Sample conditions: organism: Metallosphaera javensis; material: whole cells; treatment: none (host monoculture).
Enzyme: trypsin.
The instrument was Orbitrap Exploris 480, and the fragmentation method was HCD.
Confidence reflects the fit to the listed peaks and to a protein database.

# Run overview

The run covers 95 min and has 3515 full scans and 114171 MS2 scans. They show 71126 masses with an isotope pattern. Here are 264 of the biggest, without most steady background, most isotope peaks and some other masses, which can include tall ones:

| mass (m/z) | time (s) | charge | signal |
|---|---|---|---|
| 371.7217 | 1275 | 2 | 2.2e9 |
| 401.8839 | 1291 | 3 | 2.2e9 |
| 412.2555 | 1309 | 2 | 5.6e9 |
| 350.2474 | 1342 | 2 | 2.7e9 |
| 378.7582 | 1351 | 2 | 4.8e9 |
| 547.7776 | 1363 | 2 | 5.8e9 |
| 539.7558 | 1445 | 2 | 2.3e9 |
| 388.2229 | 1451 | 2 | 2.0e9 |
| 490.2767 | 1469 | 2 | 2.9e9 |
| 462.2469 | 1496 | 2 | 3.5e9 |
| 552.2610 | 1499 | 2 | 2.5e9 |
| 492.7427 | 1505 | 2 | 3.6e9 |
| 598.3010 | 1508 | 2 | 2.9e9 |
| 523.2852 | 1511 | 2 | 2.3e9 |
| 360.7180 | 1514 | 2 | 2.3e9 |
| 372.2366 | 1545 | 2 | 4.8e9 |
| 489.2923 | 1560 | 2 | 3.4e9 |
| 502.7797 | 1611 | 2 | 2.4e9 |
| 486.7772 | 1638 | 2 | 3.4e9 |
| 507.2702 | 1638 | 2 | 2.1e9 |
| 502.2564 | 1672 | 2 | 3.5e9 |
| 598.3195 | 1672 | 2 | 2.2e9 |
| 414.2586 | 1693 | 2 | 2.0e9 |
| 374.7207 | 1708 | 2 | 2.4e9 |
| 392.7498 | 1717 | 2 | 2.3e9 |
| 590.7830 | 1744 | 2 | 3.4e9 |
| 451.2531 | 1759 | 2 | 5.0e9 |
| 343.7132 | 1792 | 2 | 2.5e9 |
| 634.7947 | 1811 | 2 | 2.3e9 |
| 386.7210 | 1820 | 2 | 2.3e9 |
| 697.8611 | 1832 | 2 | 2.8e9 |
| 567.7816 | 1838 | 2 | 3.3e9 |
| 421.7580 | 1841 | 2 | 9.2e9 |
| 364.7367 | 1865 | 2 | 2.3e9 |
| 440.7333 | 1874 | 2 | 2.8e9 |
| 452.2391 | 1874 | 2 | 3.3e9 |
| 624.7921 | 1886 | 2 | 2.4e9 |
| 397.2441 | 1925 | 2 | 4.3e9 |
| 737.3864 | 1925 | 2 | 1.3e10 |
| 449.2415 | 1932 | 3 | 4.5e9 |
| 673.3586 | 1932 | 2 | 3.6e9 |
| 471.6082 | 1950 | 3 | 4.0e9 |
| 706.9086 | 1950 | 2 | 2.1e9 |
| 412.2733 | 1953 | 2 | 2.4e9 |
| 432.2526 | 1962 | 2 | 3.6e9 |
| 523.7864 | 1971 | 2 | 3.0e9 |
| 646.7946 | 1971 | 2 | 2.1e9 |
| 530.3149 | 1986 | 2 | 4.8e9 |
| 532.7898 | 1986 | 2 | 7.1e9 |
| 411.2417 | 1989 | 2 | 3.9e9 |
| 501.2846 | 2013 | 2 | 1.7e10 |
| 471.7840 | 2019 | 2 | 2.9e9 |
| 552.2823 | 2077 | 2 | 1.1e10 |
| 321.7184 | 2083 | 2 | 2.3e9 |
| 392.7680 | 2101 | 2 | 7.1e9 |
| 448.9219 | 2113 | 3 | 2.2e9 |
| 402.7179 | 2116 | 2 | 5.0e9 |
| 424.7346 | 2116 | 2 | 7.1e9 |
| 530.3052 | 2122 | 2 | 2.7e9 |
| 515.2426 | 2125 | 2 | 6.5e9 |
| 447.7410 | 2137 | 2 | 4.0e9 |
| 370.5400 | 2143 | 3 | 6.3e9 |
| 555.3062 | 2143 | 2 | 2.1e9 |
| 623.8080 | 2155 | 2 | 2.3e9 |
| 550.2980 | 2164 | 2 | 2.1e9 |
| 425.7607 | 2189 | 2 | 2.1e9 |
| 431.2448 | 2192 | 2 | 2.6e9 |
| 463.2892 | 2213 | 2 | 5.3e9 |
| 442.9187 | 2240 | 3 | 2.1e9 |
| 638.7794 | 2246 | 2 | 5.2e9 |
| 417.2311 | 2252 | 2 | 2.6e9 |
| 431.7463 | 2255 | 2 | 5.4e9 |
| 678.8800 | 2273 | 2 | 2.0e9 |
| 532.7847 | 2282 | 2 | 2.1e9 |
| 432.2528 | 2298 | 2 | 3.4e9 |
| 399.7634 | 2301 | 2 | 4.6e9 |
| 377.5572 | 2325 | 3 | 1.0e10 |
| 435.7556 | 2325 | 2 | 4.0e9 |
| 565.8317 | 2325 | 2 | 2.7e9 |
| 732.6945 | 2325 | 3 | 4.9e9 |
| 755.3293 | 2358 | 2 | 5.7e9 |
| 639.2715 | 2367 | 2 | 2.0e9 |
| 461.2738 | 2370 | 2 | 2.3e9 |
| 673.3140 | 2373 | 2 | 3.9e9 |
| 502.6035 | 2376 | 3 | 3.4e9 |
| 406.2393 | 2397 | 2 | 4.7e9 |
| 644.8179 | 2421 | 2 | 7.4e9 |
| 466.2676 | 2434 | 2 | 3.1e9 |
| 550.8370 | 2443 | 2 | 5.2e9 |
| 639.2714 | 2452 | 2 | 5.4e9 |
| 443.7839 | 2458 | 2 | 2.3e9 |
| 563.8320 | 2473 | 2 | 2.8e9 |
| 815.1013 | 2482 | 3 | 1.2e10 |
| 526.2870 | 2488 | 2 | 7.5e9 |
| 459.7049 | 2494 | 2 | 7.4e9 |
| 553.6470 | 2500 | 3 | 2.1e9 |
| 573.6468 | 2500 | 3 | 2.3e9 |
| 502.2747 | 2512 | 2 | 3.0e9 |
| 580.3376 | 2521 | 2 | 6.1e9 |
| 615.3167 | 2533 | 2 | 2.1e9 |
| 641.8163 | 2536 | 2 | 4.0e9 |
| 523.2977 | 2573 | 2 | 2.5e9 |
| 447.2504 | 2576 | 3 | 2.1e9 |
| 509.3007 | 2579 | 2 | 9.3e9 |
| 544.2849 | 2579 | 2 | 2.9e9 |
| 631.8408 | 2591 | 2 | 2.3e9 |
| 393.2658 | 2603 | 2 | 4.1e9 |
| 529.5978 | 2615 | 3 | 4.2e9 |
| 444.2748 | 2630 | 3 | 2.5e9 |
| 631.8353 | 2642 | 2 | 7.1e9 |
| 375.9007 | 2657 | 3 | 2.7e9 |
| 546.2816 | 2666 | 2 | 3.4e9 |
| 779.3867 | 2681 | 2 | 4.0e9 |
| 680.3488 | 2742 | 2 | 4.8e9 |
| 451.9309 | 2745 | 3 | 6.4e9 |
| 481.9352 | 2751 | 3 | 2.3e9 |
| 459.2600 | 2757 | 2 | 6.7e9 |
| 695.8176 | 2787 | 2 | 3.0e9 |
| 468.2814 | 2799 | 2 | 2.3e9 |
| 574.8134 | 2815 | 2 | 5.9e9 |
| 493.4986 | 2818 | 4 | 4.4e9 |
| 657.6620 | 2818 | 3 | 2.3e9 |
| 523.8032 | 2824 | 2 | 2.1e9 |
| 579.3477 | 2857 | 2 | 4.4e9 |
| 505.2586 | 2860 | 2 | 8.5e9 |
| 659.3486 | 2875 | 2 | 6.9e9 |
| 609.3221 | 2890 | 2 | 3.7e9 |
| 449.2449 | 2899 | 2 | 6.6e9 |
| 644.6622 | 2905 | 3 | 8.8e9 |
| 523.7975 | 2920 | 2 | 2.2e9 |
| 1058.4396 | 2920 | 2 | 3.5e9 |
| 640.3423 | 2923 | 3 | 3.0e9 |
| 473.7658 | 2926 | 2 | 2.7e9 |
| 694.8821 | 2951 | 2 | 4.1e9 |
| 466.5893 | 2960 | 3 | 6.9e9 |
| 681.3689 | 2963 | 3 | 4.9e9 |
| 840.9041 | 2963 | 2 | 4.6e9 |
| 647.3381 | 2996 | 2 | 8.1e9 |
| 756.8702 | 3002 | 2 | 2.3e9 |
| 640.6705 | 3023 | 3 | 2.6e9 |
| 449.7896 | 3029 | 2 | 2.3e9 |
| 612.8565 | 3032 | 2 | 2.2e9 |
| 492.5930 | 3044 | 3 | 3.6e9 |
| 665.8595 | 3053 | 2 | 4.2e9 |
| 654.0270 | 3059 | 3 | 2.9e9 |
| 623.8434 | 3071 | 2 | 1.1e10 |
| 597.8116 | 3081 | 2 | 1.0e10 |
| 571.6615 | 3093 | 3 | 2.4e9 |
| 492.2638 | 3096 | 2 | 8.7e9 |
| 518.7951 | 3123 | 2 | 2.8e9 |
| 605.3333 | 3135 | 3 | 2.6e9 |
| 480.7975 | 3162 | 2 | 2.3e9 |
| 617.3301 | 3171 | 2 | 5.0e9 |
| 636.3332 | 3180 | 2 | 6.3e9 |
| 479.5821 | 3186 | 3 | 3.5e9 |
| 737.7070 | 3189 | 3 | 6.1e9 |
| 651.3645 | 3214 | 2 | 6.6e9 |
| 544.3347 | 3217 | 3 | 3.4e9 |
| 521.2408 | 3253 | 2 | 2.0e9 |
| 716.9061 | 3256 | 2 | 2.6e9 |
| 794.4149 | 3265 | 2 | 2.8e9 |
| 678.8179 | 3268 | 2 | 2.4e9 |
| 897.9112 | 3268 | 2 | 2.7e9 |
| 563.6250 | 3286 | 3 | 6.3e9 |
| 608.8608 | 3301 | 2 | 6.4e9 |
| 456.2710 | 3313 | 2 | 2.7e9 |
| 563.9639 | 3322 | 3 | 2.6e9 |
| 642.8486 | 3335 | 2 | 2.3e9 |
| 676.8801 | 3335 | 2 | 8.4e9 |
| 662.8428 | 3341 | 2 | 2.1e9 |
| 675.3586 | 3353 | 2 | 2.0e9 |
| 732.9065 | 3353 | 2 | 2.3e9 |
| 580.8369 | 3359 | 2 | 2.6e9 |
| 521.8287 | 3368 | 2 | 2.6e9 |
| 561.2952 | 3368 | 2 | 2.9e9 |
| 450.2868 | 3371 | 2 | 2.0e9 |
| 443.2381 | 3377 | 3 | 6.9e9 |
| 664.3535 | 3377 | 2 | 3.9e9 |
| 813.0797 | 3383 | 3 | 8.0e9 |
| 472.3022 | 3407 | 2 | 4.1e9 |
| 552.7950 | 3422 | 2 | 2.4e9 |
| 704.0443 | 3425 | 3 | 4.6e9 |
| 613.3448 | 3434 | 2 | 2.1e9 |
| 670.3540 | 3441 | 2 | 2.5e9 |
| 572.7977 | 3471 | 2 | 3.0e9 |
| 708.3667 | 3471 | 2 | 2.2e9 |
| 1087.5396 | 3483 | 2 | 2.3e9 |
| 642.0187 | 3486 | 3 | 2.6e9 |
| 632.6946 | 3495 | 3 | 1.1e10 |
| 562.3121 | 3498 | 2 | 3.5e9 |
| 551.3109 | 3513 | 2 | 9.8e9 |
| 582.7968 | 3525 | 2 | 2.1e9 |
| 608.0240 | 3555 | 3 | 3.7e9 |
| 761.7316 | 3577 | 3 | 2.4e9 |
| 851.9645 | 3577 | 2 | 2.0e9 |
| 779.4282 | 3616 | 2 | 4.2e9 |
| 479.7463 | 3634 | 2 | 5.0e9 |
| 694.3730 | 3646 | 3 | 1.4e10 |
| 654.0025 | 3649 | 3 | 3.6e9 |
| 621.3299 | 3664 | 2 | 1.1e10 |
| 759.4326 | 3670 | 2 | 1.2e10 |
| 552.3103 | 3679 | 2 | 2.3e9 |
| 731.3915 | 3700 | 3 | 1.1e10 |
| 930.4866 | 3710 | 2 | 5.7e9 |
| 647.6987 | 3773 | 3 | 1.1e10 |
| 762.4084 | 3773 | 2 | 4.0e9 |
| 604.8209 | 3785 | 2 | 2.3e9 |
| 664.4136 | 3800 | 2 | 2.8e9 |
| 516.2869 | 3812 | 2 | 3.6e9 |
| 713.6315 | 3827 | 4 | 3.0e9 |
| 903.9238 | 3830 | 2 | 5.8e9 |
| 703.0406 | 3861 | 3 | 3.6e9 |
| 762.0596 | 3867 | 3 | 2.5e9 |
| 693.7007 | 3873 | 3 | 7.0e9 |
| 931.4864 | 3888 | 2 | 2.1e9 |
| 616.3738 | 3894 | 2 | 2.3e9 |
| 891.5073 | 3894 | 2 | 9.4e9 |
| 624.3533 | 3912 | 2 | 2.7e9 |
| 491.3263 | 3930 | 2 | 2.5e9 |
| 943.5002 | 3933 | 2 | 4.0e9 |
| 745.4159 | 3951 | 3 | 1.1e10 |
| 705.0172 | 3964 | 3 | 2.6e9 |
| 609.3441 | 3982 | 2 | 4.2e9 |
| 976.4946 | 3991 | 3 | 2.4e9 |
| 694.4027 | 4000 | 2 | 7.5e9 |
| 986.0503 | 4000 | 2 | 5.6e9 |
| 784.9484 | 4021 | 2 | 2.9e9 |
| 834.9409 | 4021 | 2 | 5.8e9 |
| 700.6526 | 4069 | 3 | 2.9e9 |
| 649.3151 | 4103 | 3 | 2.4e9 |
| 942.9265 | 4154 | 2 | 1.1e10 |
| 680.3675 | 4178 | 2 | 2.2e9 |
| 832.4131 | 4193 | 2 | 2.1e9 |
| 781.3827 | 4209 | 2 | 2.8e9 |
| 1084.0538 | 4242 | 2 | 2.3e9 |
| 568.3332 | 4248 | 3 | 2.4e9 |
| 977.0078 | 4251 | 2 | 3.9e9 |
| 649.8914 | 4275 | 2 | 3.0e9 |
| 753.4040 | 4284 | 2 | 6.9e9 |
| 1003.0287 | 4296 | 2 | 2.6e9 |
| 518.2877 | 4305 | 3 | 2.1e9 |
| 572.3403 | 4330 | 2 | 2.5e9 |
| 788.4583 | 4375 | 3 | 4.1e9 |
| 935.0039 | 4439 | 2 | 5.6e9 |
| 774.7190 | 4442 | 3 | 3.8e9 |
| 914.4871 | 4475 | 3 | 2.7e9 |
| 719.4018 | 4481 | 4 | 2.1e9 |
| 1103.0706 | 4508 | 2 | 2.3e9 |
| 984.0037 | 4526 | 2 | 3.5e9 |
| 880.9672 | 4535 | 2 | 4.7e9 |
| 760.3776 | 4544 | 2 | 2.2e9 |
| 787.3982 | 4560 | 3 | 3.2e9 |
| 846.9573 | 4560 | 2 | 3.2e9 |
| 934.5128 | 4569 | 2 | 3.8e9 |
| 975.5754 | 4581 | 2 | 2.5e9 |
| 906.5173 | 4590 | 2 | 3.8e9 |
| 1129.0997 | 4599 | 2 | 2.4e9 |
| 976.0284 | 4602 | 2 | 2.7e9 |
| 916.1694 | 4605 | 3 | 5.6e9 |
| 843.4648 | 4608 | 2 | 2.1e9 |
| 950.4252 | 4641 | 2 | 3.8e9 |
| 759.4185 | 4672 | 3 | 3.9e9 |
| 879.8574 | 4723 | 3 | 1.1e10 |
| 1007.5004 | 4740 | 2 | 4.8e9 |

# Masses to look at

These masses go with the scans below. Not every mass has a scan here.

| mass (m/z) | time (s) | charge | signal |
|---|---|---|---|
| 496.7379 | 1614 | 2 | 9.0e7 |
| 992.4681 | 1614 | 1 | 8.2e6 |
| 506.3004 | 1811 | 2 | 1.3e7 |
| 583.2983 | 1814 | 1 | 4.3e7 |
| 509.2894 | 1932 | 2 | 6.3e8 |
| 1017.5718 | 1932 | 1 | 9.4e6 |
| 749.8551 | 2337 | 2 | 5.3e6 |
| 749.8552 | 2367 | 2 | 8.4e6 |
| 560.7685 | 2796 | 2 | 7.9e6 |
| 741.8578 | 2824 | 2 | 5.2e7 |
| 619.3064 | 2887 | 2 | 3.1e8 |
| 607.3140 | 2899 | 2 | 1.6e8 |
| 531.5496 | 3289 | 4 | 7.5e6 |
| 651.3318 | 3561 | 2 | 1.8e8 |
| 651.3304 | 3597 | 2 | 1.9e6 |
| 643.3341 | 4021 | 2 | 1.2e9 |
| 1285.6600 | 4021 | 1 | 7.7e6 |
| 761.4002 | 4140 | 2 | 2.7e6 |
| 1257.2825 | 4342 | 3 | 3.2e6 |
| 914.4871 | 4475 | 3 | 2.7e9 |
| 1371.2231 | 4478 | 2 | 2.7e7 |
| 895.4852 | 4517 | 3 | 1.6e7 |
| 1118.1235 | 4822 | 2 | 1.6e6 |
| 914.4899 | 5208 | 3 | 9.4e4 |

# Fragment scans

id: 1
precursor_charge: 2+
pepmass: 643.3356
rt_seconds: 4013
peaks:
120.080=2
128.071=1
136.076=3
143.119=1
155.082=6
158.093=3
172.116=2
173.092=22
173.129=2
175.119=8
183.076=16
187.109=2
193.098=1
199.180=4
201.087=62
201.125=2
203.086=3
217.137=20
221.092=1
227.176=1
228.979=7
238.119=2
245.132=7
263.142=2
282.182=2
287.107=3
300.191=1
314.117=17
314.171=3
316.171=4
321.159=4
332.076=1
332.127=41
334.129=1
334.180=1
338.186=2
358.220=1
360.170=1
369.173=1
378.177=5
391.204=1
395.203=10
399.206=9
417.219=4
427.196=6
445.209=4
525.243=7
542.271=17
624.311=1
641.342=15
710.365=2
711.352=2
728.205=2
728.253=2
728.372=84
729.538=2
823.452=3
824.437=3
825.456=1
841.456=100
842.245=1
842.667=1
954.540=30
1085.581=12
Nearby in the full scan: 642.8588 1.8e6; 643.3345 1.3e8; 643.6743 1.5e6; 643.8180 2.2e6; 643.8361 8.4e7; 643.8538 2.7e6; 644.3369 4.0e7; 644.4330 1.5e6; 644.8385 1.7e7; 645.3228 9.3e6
Identified fragments: 175.12 y1 | 338.19 y2 | 395.20 y3 | 542.27 y4 | 641.34 y5 | 728.37 y6 | 841.46 y7 | 954.54 y8 | 1085.58 y9 | 201.09 b2 | 332.13 b3 | 445.21 b4 | 158.09 y1-NH3 | 321.16 y2-NH3 | 378.18 y3-NH3 | 525.24 y4-NH3 | 624.31 y5-NH3 | 710.37 y6-H2O | 711.35 y6-NH3 | 823.45 y7-H2O | 824.44 y7-NH3 | 183.08 b2-H2O | 314.12 b3-H2O | 427.20 b4-H2O | 173.09 a2 | 417.22 a4 | 173.13 int(IS-CO) | 187.11 int(SV) | 193.10 int(GY-CO) | 199.18 int(II-CO) | 201.13 int(IS) | 203.09 int(AM) | 217.14 int(MI-CO) | 221.09 int(GY) | 227.18 int(II) | 245.13 int(MI) | 282.18 int(ISV-H2O) | 300.19 int(ISV) | 316.17 int(AMI) | 120.08 immonium F | 136.08 immonium Y
Ranking:
1) EAMIISVFGYR (99%)

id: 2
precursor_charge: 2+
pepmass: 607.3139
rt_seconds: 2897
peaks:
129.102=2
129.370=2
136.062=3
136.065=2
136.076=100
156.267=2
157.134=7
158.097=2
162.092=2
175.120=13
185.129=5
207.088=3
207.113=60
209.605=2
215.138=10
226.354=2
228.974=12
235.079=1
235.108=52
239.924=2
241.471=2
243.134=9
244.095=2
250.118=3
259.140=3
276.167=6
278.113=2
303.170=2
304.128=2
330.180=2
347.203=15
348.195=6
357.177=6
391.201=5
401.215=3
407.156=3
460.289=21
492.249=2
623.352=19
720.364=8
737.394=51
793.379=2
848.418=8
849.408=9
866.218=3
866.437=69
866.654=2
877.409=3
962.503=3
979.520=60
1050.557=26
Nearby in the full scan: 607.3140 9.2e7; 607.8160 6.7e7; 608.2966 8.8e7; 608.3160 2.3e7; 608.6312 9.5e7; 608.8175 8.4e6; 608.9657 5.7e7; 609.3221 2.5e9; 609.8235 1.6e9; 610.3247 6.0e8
Identified fragments: 276.17 y2 | 347.20 y3 | 460.29 y4 | 623.35 y5 | 737.39 y6 | 866.44 y7 | 979.52 y8 | 1050.56 y9 | 235.11 b2 | 348.20 b3 | 259.14 y2-NH3 | 303.17 y5-H2O²⁺ | 720.36 y6-NH3 | 848.42 y7-H2O | 962.50 y8-NH3 | 330.18 b3-H2O | 849.41 b7-H2O | 207.11 a2 | 157.13 int(AL-CO) | 185.13 int(AL) | 215.14 int(LE-CO) | 243.13 int(LE) | 244.10 int(EN) | 250.12 int(NY-CO) | 278.11 int(NY) | 357.18 int(LEN) | 407.16 int(ENY) | 136.08 immonium Y
Ranking:
1) YALENYLASR(me) (45%)

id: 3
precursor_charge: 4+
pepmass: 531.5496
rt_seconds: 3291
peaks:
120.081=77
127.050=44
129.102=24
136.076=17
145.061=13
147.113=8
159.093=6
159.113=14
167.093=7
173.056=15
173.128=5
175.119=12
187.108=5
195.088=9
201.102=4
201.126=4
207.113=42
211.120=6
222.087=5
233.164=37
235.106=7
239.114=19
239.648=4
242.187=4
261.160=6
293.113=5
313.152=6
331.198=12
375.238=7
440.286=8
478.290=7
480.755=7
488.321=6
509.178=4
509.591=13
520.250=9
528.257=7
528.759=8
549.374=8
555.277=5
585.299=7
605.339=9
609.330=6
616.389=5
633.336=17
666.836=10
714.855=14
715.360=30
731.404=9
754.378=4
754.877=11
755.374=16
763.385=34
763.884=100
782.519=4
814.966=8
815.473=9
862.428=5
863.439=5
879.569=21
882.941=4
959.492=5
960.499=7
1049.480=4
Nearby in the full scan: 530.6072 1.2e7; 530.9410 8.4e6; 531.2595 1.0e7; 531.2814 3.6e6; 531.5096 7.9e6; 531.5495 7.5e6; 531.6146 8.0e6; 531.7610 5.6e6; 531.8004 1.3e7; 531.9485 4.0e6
Identified fragments: none
Ranking: unassigned

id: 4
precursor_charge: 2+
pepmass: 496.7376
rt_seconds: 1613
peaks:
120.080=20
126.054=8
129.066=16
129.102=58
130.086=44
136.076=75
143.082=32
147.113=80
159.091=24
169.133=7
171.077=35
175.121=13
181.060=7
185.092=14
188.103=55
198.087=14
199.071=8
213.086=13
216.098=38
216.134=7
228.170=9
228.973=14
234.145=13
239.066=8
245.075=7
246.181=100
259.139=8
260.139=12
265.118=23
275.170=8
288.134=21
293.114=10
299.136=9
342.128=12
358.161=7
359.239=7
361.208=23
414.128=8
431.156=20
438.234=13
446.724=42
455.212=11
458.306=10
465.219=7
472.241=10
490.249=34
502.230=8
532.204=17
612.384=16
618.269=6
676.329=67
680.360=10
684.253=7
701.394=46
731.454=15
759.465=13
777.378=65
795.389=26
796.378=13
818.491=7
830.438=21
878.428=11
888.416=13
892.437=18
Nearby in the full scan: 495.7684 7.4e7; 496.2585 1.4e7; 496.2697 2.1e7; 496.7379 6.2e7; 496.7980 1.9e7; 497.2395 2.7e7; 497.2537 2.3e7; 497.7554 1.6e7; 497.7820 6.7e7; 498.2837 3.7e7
Identified fragments: 147.11 y1 | 246.18 y2 | 361.21 y3 | 490.25 y4 | 676.33 y5 | 777.38 y6 | 878.43 y7 | 216.10 b2 | 129.10 y1-H2O | 130.09 y1-NH3 | 228.17 y2-H2O | 472.24 y4-H2O | 198.09 b2-H2O | 199.07 b2-NH3 | 299.14 b3-H2O | 188.10 a2 | 245.08 int(ED) | 260.14 int(TW-CO) | 288.13 int(TW) | 431.16 int(WED) | 532.20 int(TWED) | 159.09 immonium W
Ranking:
1) NTTWEDVK (99%)
Apparently also in the isolation window: VPDELYQK [z=2] - 275.17 y2 | 438.23 y3 | 680.36 y5 | 795.39 y6 | 892.44 y7

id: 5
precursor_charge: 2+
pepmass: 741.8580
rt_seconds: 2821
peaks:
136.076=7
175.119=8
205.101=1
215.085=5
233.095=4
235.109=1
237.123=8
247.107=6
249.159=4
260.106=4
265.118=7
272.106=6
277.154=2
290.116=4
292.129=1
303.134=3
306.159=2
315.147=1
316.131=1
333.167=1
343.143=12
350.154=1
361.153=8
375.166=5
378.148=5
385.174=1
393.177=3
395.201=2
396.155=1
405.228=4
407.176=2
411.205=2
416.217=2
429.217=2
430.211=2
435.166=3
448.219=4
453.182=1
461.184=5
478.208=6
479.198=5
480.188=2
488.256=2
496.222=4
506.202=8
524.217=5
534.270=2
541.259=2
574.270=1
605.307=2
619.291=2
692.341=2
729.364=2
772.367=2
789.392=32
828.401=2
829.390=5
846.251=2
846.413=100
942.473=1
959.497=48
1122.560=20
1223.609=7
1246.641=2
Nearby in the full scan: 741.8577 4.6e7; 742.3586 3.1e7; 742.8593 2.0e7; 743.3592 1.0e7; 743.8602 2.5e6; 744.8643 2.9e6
Identified fragments: 175.12 y1 | 306.16 y2 | 405.23 y3 | 534.27 y4 | 605.31 y5 | 692.34 y6 | 789.39 y7 | 395.20 y7²⁺ | 846.41 y8 | 959.50 y9 | 1122.56 y10 | 1223.61 y11 | 260.11 b3 | 361.15 b4 | 524.22 b5 | 772.37 y7-NH3 | 828.40 y8-H2O | 829.39 y8-NH3 | 942.47 y9-NH3 | 343.14 b4-H2O | 506.20 b5-H2O | 619.29 b6-H2O | 496.22 a5 | 205.10 int(MT-CO) | 215.09 int(MT-H2O) | 233.10 int(MT) | 237.12 int(TY-CO) | 247.11 int(TY-H2O) | 249.16 int(YI-CO) | 265.12 int(TY) | 272.11 int(GMT-H2O) | 277.15 int(YI) | 290.12 int(GMT) | 378.15 int(MTY-H2O) | 385.17 int(PSAE) | 396.16 int(MTY) | 453.18 int(GMTY) | 136.08 immonium Y
Ranking:
1) AGMTYIGPSAEVMR (99%)

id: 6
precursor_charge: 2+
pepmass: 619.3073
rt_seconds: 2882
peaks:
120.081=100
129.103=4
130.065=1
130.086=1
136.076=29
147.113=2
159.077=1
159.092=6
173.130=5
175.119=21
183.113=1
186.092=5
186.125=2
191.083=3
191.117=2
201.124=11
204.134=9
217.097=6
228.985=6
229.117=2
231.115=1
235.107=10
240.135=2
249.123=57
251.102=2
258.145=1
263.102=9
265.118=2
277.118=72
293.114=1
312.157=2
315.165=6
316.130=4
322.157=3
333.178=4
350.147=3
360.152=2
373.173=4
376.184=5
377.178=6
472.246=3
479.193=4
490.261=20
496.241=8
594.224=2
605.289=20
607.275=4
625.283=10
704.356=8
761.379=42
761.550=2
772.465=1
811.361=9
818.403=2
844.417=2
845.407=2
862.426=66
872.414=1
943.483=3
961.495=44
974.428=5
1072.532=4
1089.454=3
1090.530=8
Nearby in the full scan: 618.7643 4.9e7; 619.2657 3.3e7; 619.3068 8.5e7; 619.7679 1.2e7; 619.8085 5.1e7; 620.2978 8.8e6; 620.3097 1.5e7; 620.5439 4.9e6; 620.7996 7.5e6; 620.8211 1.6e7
Identified fragments: 175.12 y1 | 377.18 y3 | 490.26 y4 | 605.29 y5 | 704.36 y6 | 761.38 y7 | 862.43 y8 | 961.50 y9 | 1090.53 y10 | 277.12 b2 | 376.18 b3 | 360.15 y3-NH3 | 472.25 y4-H2O | 844.42 y8-H2O | 845.41 y8-NH3 | 943.48 y9-H2O | 1072.53 y10-H2O | 249.12 a2 | 159.08 int(TG) | 173.13 int(VT-CO) | 183.11 int(VT-H2O) | 201.12 int(VT) | 229.12 int(EV) | 240.14 int(VTG-H2O) | 258.15 int(VTG) | 373.17 int(TGVD) | 120.08 immonium F
Ranking:
1) FEVTGVDISDR (99%)
Apparently also in the isolation window: FDYWEYEGK [z=2] - 147.11 y1 | 204.13 y2 | 263.10 b2 | 333.18 y3 | 496.24 y4 | 625.28 y5 | 811.36 y6 | 974.43 y7 | 1089.45 y8

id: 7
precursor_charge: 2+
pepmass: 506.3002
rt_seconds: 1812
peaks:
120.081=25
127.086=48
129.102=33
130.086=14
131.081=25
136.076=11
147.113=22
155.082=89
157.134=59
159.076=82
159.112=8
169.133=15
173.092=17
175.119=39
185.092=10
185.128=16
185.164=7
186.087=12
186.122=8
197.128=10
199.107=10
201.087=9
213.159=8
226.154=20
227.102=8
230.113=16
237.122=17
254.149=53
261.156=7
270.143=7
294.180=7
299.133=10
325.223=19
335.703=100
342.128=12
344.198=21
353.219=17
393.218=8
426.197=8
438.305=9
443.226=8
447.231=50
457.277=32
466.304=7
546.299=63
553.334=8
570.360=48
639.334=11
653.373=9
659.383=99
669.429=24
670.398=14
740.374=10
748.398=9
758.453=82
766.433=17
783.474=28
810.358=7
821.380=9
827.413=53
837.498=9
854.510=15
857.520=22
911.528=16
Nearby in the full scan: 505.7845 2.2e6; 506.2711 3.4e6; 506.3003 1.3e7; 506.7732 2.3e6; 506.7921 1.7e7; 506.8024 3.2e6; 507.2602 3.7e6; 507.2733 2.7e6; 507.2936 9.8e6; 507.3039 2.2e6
Identified fragments: 175.12 y1 | 447.23 y4 | 546.30 y5 | 659.38 y6 | 758.45 y7 | 857.52 y8 | 155.08 b2 | 254.15 b3 | 353.22 b4 | 466.30 b5 | 127.09 a2 | 226.15 a3 | 325.22 a4 | 438.31 a5
Ranking:
1) GPVVLVGSQR (99%)

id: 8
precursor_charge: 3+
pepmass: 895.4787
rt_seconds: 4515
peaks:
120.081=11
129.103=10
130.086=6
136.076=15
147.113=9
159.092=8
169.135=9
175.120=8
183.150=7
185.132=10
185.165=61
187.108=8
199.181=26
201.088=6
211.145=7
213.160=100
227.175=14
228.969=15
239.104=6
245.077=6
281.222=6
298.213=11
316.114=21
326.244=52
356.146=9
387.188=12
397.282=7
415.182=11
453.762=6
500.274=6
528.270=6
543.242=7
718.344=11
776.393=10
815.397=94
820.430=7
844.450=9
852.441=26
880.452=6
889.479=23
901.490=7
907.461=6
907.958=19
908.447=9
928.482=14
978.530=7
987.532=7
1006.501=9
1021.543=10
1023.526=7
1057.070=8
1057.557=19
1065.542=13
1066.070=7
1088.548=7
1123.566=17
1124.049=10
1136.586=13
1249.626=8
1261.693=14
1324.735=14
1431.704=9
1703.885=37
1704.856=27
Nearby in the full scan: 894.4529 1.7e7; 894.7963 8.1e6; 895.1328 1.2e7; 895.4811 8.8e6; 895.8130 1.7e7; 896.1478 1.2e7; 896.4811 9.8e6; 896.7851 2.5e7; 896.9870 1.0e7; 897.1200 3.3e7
Identified fragments: 147.11 y1 | 718.34 y6 | 815.40 y7 | 928.48 y8 | 1065.54 y9 | 1136.59 y10 | 1703.89 y15 | 852.44 y15²⁺ | 1023.53 y18²⁺ | 1123.57 y20²⁺ | 213.16 b2 | 326.24 b3 | 129.10 y1-H2O | 130.09 y1-NH3 | 387.19 y3-H2O | 907.46 y16-H2O²⁺ | 907.96 y16-NH3²⁺ | 185.17 a2 | 889.48 precursor-H2O³⁺ | 183.15 int(LP-CO) | 199.18 int(LI-CO) | 201.09 int(AE) | 211.15 int(LP) | 227.18 int(LI) | 245.08 int(ED) | 298.21 int(LIA) | 316.11 int(AED) | 356.15 int(PEE) | 397.28 int(VLIA) | 415.18 int(AEDV)
Ranking:
1) LVLIAEDVQPEEIVAHLPPLCEEK (90%)

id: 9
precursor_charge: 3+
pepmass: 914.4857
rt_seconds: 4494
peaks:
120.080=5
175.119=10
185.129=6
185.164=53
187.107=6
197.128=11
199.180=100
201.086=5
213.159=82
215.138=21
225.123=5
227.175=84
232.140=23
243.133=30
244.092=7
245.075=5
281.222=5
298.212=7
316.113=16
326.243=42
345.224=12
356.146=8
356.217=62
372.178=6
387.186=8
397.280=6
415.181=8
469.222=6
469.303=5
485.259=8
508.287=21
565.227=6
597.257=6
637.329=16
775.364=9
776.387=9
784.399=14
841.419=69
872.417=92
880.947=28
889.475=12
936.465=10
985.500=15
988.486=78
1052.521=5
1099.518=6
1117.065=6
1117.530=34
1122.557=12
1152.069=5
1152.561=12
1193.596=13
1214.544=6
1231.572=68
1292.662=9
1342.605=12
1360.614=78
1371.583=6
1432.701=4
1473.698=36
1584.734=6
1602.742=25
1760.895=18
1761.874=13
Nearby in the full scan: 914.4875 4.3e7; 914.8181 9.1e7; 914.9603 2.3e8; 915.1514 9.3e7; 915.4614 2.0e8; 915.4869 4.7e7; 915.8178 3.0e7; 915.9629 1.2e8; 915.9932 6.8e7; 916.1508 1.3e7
Compared with scan 8, this peptide measures about 57.02 Da heavier. Shared peaks include that scan's b2 and b3. Moved by the same mass: scan 8's y6 to 775.36, y7 to 872.42, y8 to 985.50, y9 to 1122.56, y10 to 1193.60.
Identified fragments: 565.23 y4 | 775.36 y6 | 872.42 y7 | 985.50 y8 | 1122.56 y9 | 1193.60 y10 | 1292.66 y11 | 1760.90 y15 | 880.95 y15²⁺ | 1152.07 y20²⁺ | 213.16 b2 | 326.24 b3 | 387.19 y3-H2O | 936.47 y16-NH3²⁺ | 185.16 a2 | 298.21 int(LIA) | 316.11 int(AED) | 356.15 int(PEE) | 372.18 int(EEI) | 397.28 int(VLIA) | 415.18 int(AEDV) | 1152.56 y20²⁺ isotope
Ranking:
1) LVLIAEDVQPEEIVAHLPPLC(cam)EEK (90%)

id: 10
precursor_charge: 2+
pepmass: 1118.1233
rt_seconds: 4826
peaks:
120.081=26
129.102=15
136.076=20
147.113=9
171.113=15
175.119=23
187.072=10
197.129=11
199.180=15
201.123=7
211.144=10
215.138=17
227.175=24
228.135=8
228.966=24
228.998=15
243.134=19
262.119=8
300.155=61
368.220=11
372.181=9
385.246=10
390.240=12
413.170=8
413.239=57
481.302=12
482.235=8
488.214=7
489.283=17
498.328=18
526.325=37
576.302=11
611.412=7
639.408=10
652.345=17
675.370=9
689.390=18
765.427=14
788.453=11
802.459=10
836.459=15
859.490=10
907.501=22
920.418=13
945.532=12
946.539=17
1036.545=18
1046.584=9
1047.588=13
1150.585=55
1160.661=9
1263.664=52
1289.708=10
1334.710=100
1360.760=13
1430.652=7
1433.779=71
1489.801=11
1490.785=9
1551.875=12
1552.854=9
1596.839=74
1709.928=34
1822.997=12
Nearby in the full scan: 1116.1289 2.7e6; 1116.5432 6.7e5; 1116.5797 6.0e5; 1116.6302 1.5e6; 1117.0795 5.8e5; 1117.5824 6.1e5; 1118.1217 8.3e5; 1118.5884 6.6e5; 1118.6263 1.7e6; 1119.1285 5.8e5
Identified fragments: 175.12 y1 | 489.28 y5 | 652.35 y6 | 765.43 y7 | 836.46 y8 | 907.50 y9 | 1036.55 y10 | 1150.59 y11 | 1263.66 y12 | 1334.71 y13 | 1433.78 y14 | 1596.84 y15 | 1709.93 y16 | 1823.00 y17 | 171.11 b2 | 300.16 b3 | 413.24 b4 | 526.33 b5 | 639.41 b6 | 385.25 a4 | 498.33 a5 | 611.41 a6 | 187.07 int(GE) | 199.18 int(IL-CO) | 215.14 int(EI-CO) | 227.18 int(IL) | 228.14 int(LN) | 243.13 int(EI) | 390.24 int(LLY) | 136.08 immonium Y
Ranking:
1) IGEILLYVALNEAALYGSVAR (99%)

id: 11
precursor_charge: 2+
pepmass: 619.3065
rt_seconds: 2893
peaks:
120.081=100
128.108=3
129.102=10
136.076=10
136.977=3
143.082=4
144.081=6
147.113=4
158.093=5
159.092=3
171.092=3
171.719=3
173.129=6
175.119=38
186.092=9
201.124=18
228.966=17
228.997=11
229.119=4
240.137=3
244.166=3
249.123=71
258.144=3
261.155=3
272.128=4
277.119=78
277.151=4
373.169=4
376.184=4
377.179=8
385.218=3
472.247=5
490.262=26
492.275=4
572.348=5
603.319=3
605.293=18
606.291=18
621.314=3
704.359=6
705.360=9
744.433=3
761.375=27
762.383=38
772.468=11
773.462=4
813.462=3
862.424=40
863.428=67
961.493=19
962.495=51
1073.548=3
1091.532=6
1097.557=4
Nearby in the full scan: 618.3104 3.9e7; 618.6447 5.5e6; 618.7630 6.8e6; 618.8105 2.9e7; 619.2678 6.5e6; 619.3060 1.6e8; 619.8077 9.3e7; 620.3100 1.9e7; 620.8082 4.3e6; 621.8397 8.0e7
Same precursor as scan 6 and at about the same time. The peaks in common include scan 6's y1, y3, y4, y5, y6, y7, y8 and y9.
Identified fragments: 175.12 y1 | 377.18 y3 | 490.26 y4 | 605.29 y5 | 704.36 y6 | 761.38 y7 | 862.42 y8 | 961.49 y9 | 277.12 b2 | 376.18 b3 | 158.09 y1-NH3 | 472.25 y4-H2O | 249.12 a2 | 173.13 int(VT-CO) | 201.12 int(VT) | 229.12 int(EV) | 258.14 int(VTG) | 373.17 int(TGVD) | 120.08 immonium F
Ranking:
1) FEVTGVDISDR (99%)

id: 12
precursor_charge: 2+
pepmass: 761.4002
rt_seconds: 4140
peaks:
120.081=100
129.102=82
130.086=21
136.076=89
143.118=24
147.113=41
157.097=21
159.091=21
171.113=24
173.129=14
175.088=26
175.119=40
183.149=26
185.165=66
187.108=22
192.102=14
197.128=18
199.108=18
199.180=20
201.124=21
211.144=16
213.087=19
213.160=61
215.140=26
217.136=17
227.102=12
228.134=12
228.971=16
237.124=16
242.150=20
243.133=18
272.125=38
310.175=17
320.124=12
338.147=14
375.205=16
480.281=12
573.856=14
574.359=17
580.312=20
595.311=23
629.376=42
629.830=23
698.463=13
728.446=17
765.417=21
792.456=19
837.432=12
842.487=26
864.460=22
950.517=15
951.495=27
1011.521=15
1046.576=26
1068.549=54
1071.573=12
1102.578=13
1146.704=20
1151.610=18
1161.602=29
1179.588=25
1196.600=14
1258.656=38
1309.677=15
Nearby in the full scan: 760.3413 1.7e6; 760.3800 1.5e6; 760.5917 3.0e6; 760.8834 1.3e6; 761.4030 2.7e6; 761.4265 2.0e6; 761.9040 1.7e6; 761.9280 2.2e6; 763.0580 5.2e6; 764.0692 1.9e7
Identified fragments: 147.11 y1 | 310.18 y2 | 480.28 y4 | 595.31 y5 | 765.42 y7 | 951.50 y8 | 1151.61 y10 | 157.10 b2 | 272.13 b3 | 130.09 y1-NH3 | 129.10 a2 | 136.08 immonium Y | 159.09 immonium W
Ranking:
1) GVDVSLWGIN(deam)AVYK (99%)

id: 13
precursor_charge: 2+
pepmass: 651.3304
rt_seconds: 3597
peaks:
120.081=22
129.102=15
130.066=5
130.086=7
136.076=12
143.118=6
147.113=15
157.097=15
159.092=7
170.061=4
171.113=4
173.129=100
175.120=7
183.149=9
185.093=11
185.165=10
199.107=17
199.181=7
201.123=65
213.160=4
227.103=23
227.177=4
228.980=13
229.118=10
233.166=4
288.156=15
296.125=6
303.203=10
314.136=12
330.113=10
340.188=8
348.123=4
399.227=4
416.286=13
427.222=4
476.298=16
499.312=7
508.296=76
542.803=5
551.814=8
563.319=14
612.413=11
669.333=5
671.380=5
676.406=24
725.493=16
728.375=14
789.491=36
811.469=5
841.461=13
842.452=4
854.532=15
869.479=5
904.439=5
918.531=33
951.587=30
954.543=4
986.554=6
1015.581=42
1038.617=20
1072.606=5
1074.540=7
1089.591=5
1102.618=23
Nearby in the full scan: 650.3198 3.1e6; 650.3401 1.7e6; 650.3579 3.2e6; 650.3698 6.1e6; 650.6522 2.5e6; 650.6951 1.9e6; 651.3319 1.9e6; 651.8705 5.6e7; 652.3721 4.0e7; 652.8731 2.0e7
Relative to scan 1, this peptide measures about 15.99 Da heavier. The peaks in common include that scan's y1, y6, y7 and y8. Moved by the same mass: that scan's b3 to 348.12.
Identified fragments: 175.12 y1 | 728.38 y6 | 841.46 y7 | 954.54 y8 | 348.12 b3 | 330.11 b3-H2O | 120.08 immonium F | 136.08 immonium Y
Ranking:
1) EAM(ox)IISVFGYR (90%)

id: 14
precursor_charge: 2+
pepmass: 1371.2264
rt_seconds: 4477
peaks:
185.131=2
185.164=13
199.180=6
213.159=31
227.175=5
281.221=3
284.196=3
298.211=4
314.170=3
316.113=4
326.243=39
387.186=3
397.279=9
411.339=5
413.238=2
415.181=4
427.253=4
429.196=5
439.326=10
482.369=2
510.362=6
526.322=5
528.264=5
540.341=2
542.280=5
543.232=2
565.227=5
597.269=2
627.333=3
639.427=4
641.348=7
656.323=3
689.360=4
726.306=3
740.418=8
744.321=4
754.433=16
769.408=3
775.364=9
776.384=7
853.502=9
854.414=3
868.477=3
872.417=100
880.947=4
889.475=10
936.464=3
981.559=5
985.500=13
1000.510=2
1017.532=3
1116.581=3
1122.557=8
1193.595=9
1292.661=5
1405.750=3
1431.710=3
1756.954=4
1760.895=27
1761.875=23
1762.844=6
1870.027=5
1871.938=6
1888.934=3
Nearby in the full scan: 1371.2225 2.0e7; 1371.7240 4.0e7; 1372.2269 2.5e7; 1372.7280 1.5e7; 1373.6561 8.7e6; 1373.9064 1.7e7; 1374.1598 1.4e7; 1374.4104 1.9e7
Same neutral mass as scan 9, at another charge and at about the same time. The peaks in common include scan 9's y6, y7, y8, y9, y10, y11, y15 and y15²⁺.
Identified fragments: 565.23 y4 | 775.36 y6 | 872.42 y7 | 985.50 y8 | 1122.56 y9 | 1193.60 y10 | 1292.66 y11 | 1405.75 y12 | 1760.90 y15 | 880.95 y15²⁺ | 1888.93 y16 | 213.16 b2 | 326.24 b3 | 439.33 b4 | 510.36 b5 | 754.43 b7 | 853.50 b8 | 981.56 b9 | 1756.95 b16 | 1870.03 b17 | 387.19 y3-H2O | 854.41 y7-H2O | 936.46 y16-NH3²⁺ | 185.16 a2 | 482.37 a5 | 199.18 int(LI-CO) | 227.18 int(LI) | 284.20 int(IVA) | 298.21 int(LIA) | 314.17 int(IAE) | 316.11 int(AED) | 397.28 int(VLIA) | 413.24 int(EIVA) | 415.18 int(AEDV) | 427.25 int(LIAE) | 429.20 int(IAED) | 597.27 int(PPLC(cam)E) | 726.31 int(PPLC(cam)EE)
Ranking:
1) LVLIAEDVQPEEIVAHLPPLC(cam)EEK (99%)

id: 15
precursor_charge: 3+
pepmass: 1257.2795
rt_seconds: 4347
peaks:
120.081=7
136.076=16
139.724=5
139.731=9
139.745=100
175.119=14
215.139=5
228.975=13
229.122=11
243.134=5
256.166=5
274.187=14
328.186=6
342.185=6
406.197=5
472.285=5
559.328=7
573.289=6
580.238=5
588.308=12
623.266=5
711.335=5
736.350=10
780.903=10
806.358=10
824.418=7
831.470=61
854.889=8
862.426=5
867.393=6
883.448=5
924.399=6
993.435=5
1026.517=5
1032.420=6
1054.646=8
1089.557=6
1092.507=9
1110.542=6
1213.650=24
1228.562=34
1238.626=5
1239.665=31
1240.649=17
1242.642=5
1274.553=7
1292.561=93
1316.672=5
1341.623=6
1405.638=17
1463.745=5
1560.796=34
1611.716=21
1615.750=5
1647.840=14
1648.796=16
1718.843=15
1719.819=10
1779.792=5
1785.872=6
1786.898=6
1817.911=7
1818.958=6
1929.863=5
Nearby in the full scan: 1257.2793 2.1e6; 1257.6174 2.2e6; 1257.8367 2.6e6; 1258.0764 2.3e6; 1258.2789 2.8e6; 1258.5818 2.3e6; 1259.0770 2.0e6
Identified fragments: 862.43 y7 | 1089.56 y9 | 1316.67 y12 | 1463.75 y13 | 1560.80 y14 | 780.90 y14²⁺ | 1647.84 y15 | 824.42 y15²⁺ | 1718.84 y16 | 1817.91 y17 | 243.13 b2 | 406.20 b3 | 1611.72 b14 | 806.36 b14²⁺ | 854.89 b15²⁺ | 472.29 y4-NH3 | 1242.64 y11-NH3 | 588.31 b5-H2O | 215.14 a2 | 342.19 int(PMI) | 120.08 immonium F | 136.08 immonium Y
Ranking:
1) EIYLSAMMDRETGNPMIVASPFGGINIEES(fo)KDVK (25%)
2) EIYLSAMMDRETGNPMIVASPFGGINIEESK(fo)DVK (10%)
These differ only in where the modification sits.

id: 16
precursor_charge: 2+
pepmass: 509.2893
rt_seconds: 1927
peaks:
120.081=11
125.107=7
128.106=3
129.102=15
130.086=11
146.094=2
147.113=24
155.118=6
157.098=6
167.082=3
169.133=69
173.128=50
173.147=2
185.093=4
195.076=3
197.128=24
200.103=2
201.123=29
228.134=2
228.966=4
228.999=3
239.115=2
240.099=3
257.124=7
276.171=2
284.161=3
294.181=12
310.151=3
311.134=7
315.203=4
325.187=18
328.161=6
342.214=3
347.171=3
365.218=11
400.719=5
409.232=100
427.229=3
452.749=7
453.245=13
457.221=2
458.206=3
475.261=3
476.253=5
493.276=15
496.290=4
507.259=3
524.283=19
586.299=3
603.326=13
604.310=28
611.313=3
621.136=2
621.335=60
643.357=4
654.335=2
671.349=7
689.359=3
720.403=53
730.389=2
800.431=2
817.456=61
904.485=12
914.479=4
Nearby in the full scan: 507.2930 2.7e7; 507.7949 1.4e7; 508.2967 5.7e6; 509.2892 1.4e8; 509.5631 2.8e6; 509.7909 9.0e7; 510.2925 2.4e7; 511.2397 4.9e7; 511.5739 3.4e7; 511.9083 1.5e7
Identified fragments: 147.11 y1 | 294.18 y2 | 365.22 y3 | 493.28 y4 | 621.34 y5 | 720.40 y6 | 817.46 y7 | 409.23 y7²⁺ | 904.49 y8 | 452.75 y8²⁺ | 201.12 b2 | 129.10 y1-H2O | 130.09 y1-NH3 | 276.17 y2-H2O | 476.25 y4-NH3 | 604.31 y5-NH3 | 800.43 y7-NH3 | 400.72 y7-NH3²⁺ | 173.13 a2 | 157.10 int(SP-CO) | 167.08 int(SP-H2O) | 169.13 int(PV-CO) | 185.09 int(SP) | 197.13 int(PV) | 200.10 int(QA) | 228.13 int(VQ) | 257.12 int(QQ) | 284.16 int(SPV) | 325.19 int(PVQ) | 328.16 int(QQA) | 347.17 int(QAF) | 427.23 int(VQQA) | 453.25 int(PVQQ) | 524.28 int(PVQQA) | 671.35 int(PVQQAF) | 120.08 immonium F
Ranking:
1) LSPVQQAFK (99%)

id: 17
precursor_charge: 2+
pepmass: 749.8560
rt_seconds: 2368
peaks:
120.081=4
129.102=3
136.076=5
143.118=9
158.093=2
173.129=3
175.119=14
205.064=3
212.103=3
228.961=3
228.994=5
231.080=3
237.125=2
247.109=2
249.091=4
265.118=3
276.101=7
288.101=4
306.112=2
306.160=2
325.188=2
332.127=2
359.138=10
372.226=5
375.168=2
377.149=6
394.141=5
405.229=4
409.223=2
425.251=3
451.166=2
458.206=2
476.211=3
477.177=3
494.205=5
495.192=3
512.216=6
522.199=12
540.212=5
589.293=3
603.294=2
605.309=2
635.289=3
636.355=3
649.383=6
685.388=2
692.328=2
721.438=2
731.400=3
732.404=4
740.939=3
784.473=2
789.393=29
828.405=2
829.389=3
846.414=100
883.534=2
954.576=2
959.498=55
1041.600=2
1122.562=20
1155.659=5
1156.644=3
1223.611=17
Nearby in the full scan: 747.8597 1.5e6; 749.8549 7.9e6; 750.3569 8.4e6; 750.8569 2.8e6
Compared with scan 5, the neutral mass is about 16.00 Da heavier. Recurring here: that scan's y2, y3, y5, y7, y8, y9, y10 and y11. Moved by the same mass: scan 5's b3 to 276.10, b4 to 377.15, b5 to 540.21.
Identified fragments: 175.12 y1 | 306.16 y2 | 405.23 y3 | 605.31 y5 | 789.39 y7 | 846.41 y8 | 959.50 y9 | 1122.56 y10 | 1223.61 y11 | 276.10 b3 | 377.15 b4 | 540.21 b5 | 158.09 y1-NH3 | 828.41 y8-H2O | 829.39 y8-NH3 | 212.10 b3-CH4SO | 359.14 b4-H2O | 476.21 b5-CH4SO | 522.20 b5-H2O | 635.29 b6-H2O | 512.22 a5 | 205.06 int(GM(ox)) | 231.08 int(M(ox)T-H2O) | 237.13 int(TY-CO) | 247.11 int(TY-H2O) | 249.09 int(M(ox)T) | 265.12 int(TY) | 288.10 int(GM(ox)T-H2O) | 306.11 int(GM(ox)T) | 136.08 immonium Y
Ranking:
1) AGM(ox)TYIGPSAEVMR (99%)

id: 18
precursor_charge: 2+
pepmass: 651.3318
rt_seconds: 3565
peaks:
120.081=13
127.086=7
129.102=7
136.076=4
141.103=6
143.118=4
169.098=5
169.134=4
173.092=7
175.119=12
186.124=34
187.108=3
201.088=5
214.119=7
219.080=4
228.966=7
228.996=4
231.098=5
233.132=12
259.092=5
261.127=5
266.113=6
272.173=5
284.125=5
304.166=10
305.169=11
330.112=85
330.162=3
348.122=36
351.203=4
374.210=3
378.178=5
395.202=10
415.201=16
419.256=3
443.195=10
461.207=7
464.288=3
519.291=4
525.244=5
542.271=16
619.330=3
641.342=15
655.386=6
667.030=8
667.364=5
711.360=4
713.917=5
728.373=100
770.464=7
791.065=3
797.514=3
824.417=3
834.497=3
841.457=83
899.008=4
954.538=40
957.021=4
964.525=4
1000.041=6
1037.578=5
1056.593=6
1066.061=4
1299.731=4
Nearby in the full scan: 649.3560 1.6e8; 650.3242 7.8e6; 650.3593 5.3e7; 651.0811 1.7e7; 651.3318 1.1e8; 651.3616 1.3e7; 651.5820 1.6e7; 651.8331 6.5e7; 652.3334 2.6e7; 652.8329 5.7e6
The same precursor as scan 13. Recurring here: that scan's b3, y1, y6, y7 and y8.
Identified fragments: 175.12 y1 | 395.20 y3 | 542.27 y4 | 641.34 y5 | 728.37 y6 | 841.46 y7 | 954.54 y8 | 201.09 b2 | 348.12 b3 | 461.21 b4 | 378.18 y3-NH3 | 525.24 y4-NH3 | 1037.58 y9-CH4SO | 284.13 b3-CH4SO | 330.11 b3-H2O | 443.20 b4-H2O | 173.09 a2 | 619.33 precursor-CH4SO²⁺ | 169.10 int(SV-H2O) | 187.11 int(SV) | 219.08 int(AM(ox)) | 233.13 int(M(ox)I-CO) | 261.13 int(M(ox)I) | 304.17 int(VFG) | 374.21 int(M(ox)II) | 120.08 immonium F | 136.08 immonium Y
Ranking:
1) EAM(ox)IISVFGYR (99%)

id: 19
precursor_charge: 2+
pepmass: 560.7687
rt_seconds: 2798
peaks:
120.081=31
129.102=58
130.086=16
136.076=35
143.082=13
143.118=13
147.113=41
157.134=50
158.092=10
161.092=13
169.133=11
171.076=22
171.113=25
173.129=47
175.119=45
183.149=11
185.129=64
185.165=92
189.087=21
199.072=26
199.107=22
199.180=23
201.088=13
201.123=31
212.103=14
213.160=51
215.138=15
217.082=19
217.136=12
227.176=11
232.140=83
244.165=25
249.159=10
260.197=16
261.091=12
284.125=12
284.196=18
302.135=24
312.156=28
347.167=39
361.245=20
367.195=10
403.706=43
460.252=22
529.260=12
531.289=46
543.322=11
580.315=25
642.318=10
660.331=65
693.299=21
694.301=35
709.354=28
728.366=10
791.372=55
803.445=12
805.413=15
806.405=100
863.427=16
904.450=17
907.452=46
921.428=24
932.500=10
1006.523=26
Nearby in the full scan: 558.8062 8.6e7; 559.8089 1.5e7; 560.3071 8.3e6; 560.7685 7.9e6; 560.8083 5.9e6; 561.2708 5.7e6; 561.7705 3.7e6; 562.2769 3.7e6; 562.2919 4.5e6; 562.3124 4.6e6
Identified fragments: 175.12 y1 | 232.14 y2 | 347.17 y3 | 460.25 y4 | 531.29 y5 | 660.33 y6 | 791.37 y7 | 904.45 y8 | 217.08 b2 | 158.09 y1-NH3 | 642.32 y6-H2O | 199.07 b2-H2O | 312.16 b3-H2O | 189.09 a2
Ranking:
1) ESLMEALN(deam)GR (99%)

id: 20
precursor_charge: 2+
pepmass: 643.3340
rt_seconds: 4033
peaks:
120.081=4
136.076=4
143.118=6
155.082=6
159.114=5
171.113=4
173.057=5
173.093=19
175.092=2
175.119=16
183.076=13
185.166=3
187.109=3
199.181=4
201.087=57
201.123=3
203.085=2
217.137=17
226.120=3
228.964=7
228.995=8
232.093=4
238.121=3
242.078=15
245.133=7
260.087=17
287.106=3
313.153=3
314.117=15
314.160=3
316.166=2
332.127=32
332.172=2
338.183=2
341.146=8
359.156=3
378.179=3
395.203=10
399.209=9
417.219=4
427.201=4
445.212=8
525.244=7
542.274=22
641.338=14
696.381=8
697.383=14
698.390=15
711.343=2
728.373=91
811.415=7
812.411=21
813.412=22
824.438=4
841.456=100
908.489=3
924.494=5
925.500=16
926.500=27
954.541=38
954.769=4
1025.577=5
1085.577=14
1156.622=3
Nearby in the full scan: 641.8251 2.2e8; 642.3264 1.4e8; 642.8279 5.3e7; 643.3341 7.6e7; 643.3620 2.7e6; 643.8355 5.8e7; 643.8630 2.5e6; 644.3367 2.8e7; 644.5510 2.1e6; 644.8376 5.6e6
The same precursor as scan 1 and at about the same time. The peaks in common include scan 1's y2, y3, y4, y5, y6, y7, y8 and y9.
Identified fragments: 175.12 y1 | 338.18 y2 | 395.20 y3 | 542.27 y4 | 641.34 y5 | 728.37 y6 | 841.46 y7 | 954.54 y8 | 1085.58 y9 | 1156.62 y10 | 201.09 b2 | 332.13 b3 | 445.21 b4 | 378.18 y3-NH3 | 525.24 y4-NH3 | 711.34 y6-NH3 | 824.44 y7-NH3 | 183.08 b2-H2O | 314.12 b3-H2O | 427.20 b4-H2O | 173.09 a2 | 417.22 a4 | 159.11 int(SV-CO) | 175.09 int(AM-CO) | 187.11 int(SV) | 201.12 int(IS) | 203.09 int(AM) | 217.14 int(MI-CO) | 245.13 int(MI) | 316.17 int(AMI) | 120.08 immonium F | 136.08 immonium Y
Ranking:
1) EAMIISVFGYR (99%)
Apparently also in the isolation window: DGSVIDGGFFIR [z=2] - 173.06 b2 | 260.09 b3 | 359.16 b4 | 696.38 y6 | 811.42 y7 | 924.49 y8

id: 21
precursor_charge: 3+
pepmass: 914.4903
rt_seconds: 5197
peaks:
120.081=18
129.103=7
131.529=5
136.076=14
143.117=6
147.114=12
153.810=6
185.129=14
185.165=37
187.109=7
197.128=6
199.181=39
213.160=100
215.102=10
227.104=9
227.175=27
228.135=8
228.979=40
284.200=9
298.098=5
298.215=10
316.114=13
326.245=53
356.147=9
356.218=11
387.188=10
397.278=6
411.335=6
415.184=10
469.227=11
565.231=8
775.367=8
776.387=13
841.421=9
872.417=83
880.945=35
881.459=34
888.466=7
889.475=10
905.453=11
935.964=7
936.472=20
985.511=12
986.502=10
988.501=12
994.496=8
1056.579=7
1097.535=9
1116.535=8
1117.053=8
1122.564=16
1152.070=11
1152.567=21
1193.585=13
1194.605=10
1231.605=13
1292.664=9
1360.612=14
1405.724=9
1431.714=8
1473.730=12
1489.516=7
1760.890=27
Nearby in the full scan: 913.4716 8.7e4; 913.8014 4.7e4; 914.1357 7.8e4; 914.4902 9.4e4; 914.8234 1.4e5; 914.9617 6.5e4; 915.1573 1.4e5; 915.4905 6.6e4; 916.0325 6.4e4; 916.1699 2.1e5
Same neutral mass as scan 14, in a different charge state, but 12 min later. The peaks in common include scan 14's y7, y8, y9, y10, y11, y12, y15 and y15²⁺.
Identified fragments: 147.11 y1 | 565.23 y4 | 775.37 y6 | 872.42 y7 | 985.51 y8 | 1122.56 y9 | 1193.59 y10 | 1292.66 y11 | 1405.72 y12 | 1760.89 y15 | 880.95 y15²⁺ | 994.50 y17²⁺ | 1116.54 y19²⁺ | 1152.07 y20²⁺ | 213.16 b2 | 326.25 b3 | 129.10 y1-H2O | 387.19 y3-H2O | 935.96 y16-H2O²⁺ | 936.47 y16-NH3²⁺ | 185.17 a2 | 185.13 int(IA) | 187.11 int(DV-CO) | 199.18 int(LI-CO) | 215.10 int(DV) | 227.10 int(PE) | 227.18 int(LI) | 228.14 int(VQ) | 284.20 int(IVA) | 298.22 int(LIA) | 316.11 int(AED) | 356.15 int(PEE) | 415.18 int(AEDV) | 469.23 int(PEEI) | 1152.57 y20²⁺ isotope
Ranking:
1) LVLIAEDVQPEEIVAHLPPLC(cam)EEK (99%)

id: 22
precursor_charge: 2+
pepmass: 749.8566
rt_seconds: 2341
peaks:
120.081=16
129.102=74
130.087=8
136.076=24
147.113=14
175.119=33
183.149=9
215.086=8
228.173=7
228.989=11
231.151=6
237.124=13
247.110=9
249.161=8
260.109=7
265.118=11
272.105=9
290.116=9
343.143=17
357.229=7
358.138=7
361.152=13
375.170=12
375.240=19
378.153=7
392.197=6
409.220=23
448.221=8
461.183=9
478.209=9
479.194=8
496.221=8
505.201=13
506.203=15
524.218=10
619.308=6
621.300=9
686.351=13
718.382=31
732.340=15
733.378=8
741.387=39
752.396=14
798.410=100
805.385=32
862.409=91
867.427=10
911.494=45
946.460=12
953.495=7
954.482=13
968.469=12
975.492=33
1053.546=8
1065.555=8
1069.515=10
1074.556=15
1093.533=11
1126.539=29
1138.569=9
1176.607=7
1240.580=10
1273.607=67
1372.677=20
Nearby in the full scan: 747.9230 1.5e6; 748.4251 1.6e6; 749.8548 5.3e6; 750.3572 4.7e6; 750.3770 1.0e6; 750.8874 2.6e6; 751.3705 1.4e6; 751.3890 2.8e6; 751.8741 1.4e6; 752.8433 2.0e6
Compared with scan 5, the neutral mass is about 16.00 Da heavier. Shared peaks include that scan's b3, b4, b5 and y1. Shifted by that mass: that scan's y5 to 621.30, y7 to 805.39, y8 to 862.41, y9 to 975.49, y10 to 1138.57.
Identified fragments: 175.12 y1 | 621.30 y5 | 805.39 y7 | 862.41 y8 | 975.49 y9 | 1138.57 y10 | 260.11 b3 | 361.15 b4 | 524.22 b5 | 741.39 y7-CH4SO | 798.41 y8-CH4SO | 911.49 y9-CH4SO | 1074.56 y10-CH4SO | 343.14 b4-H2O | 506.20 b5-H2O | 496.22 a5 | 272.11 int(GMT-H2O) | 290.12 int(GMT) | 136.08 immonium Y
Ranking:
1) AGMTYIGPSAEVM(ox)R (99%)

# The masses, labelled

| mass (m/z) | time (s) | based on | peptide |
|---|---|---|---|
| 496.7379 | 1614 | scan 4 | NTTWEDVK |
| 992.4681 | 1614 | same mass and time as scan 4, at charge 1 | NTTWEDVK |
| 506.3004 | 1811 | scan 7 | GPVVLVGSQR |
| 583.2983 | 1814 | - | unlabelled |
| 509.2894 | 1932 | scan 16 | LSPVQQAFK |
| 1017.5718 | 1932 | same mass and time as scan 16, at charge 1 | LSPVQQAFK |
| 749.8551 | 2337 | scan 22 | AGMTYIGPSAEVM(ox)R |
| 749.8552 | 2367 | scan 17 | AGM(ox)TYIGPSAEVMR |
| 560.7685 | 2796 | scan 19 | ESLMEALN(deam)GR |
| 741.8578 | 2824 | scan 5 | AGMTYIGPSAEVMR |
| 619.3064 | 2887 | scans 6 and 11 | FEVTGVDISDR |
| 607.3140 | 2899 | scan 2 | YALENYLASR(me) (only a guess) |
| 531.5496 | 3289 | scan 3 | unlabelled |
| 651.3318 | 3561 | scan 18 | EAM(ox)IISVFGYR |
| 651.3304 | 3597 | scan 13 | EAM(ox)IISVFGYR |
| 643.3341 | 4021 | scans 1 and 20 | EAMIISVFGYR |
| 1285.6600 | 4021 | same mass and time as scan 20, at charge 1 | EAMIISVFGYR |
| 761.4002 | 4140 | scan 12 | GVDVSLWGIN(deam)AVYK |
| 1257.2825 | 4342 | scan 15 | EIYLSAMMDRETGNPMIVASPFGGINIEES(fo)KDVK (only a guess) |
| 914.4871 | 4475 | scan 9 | LVLIAEDVQPEEIVAHLPPLC(cam)EEK |
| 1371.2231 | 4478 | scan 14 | LVLIAEDVQPEEIVAHLPPLC(cam)EEK |
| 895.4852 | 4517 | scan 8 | LVLIAEDVQPEEIVAHLPPLCEEK |
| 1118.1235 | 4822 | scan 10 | IGEILLYVALNEAALYGSVAR |
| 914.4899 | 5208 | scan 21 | LVLIAEDVQPEEIVAHLPPLC(cam)EEK |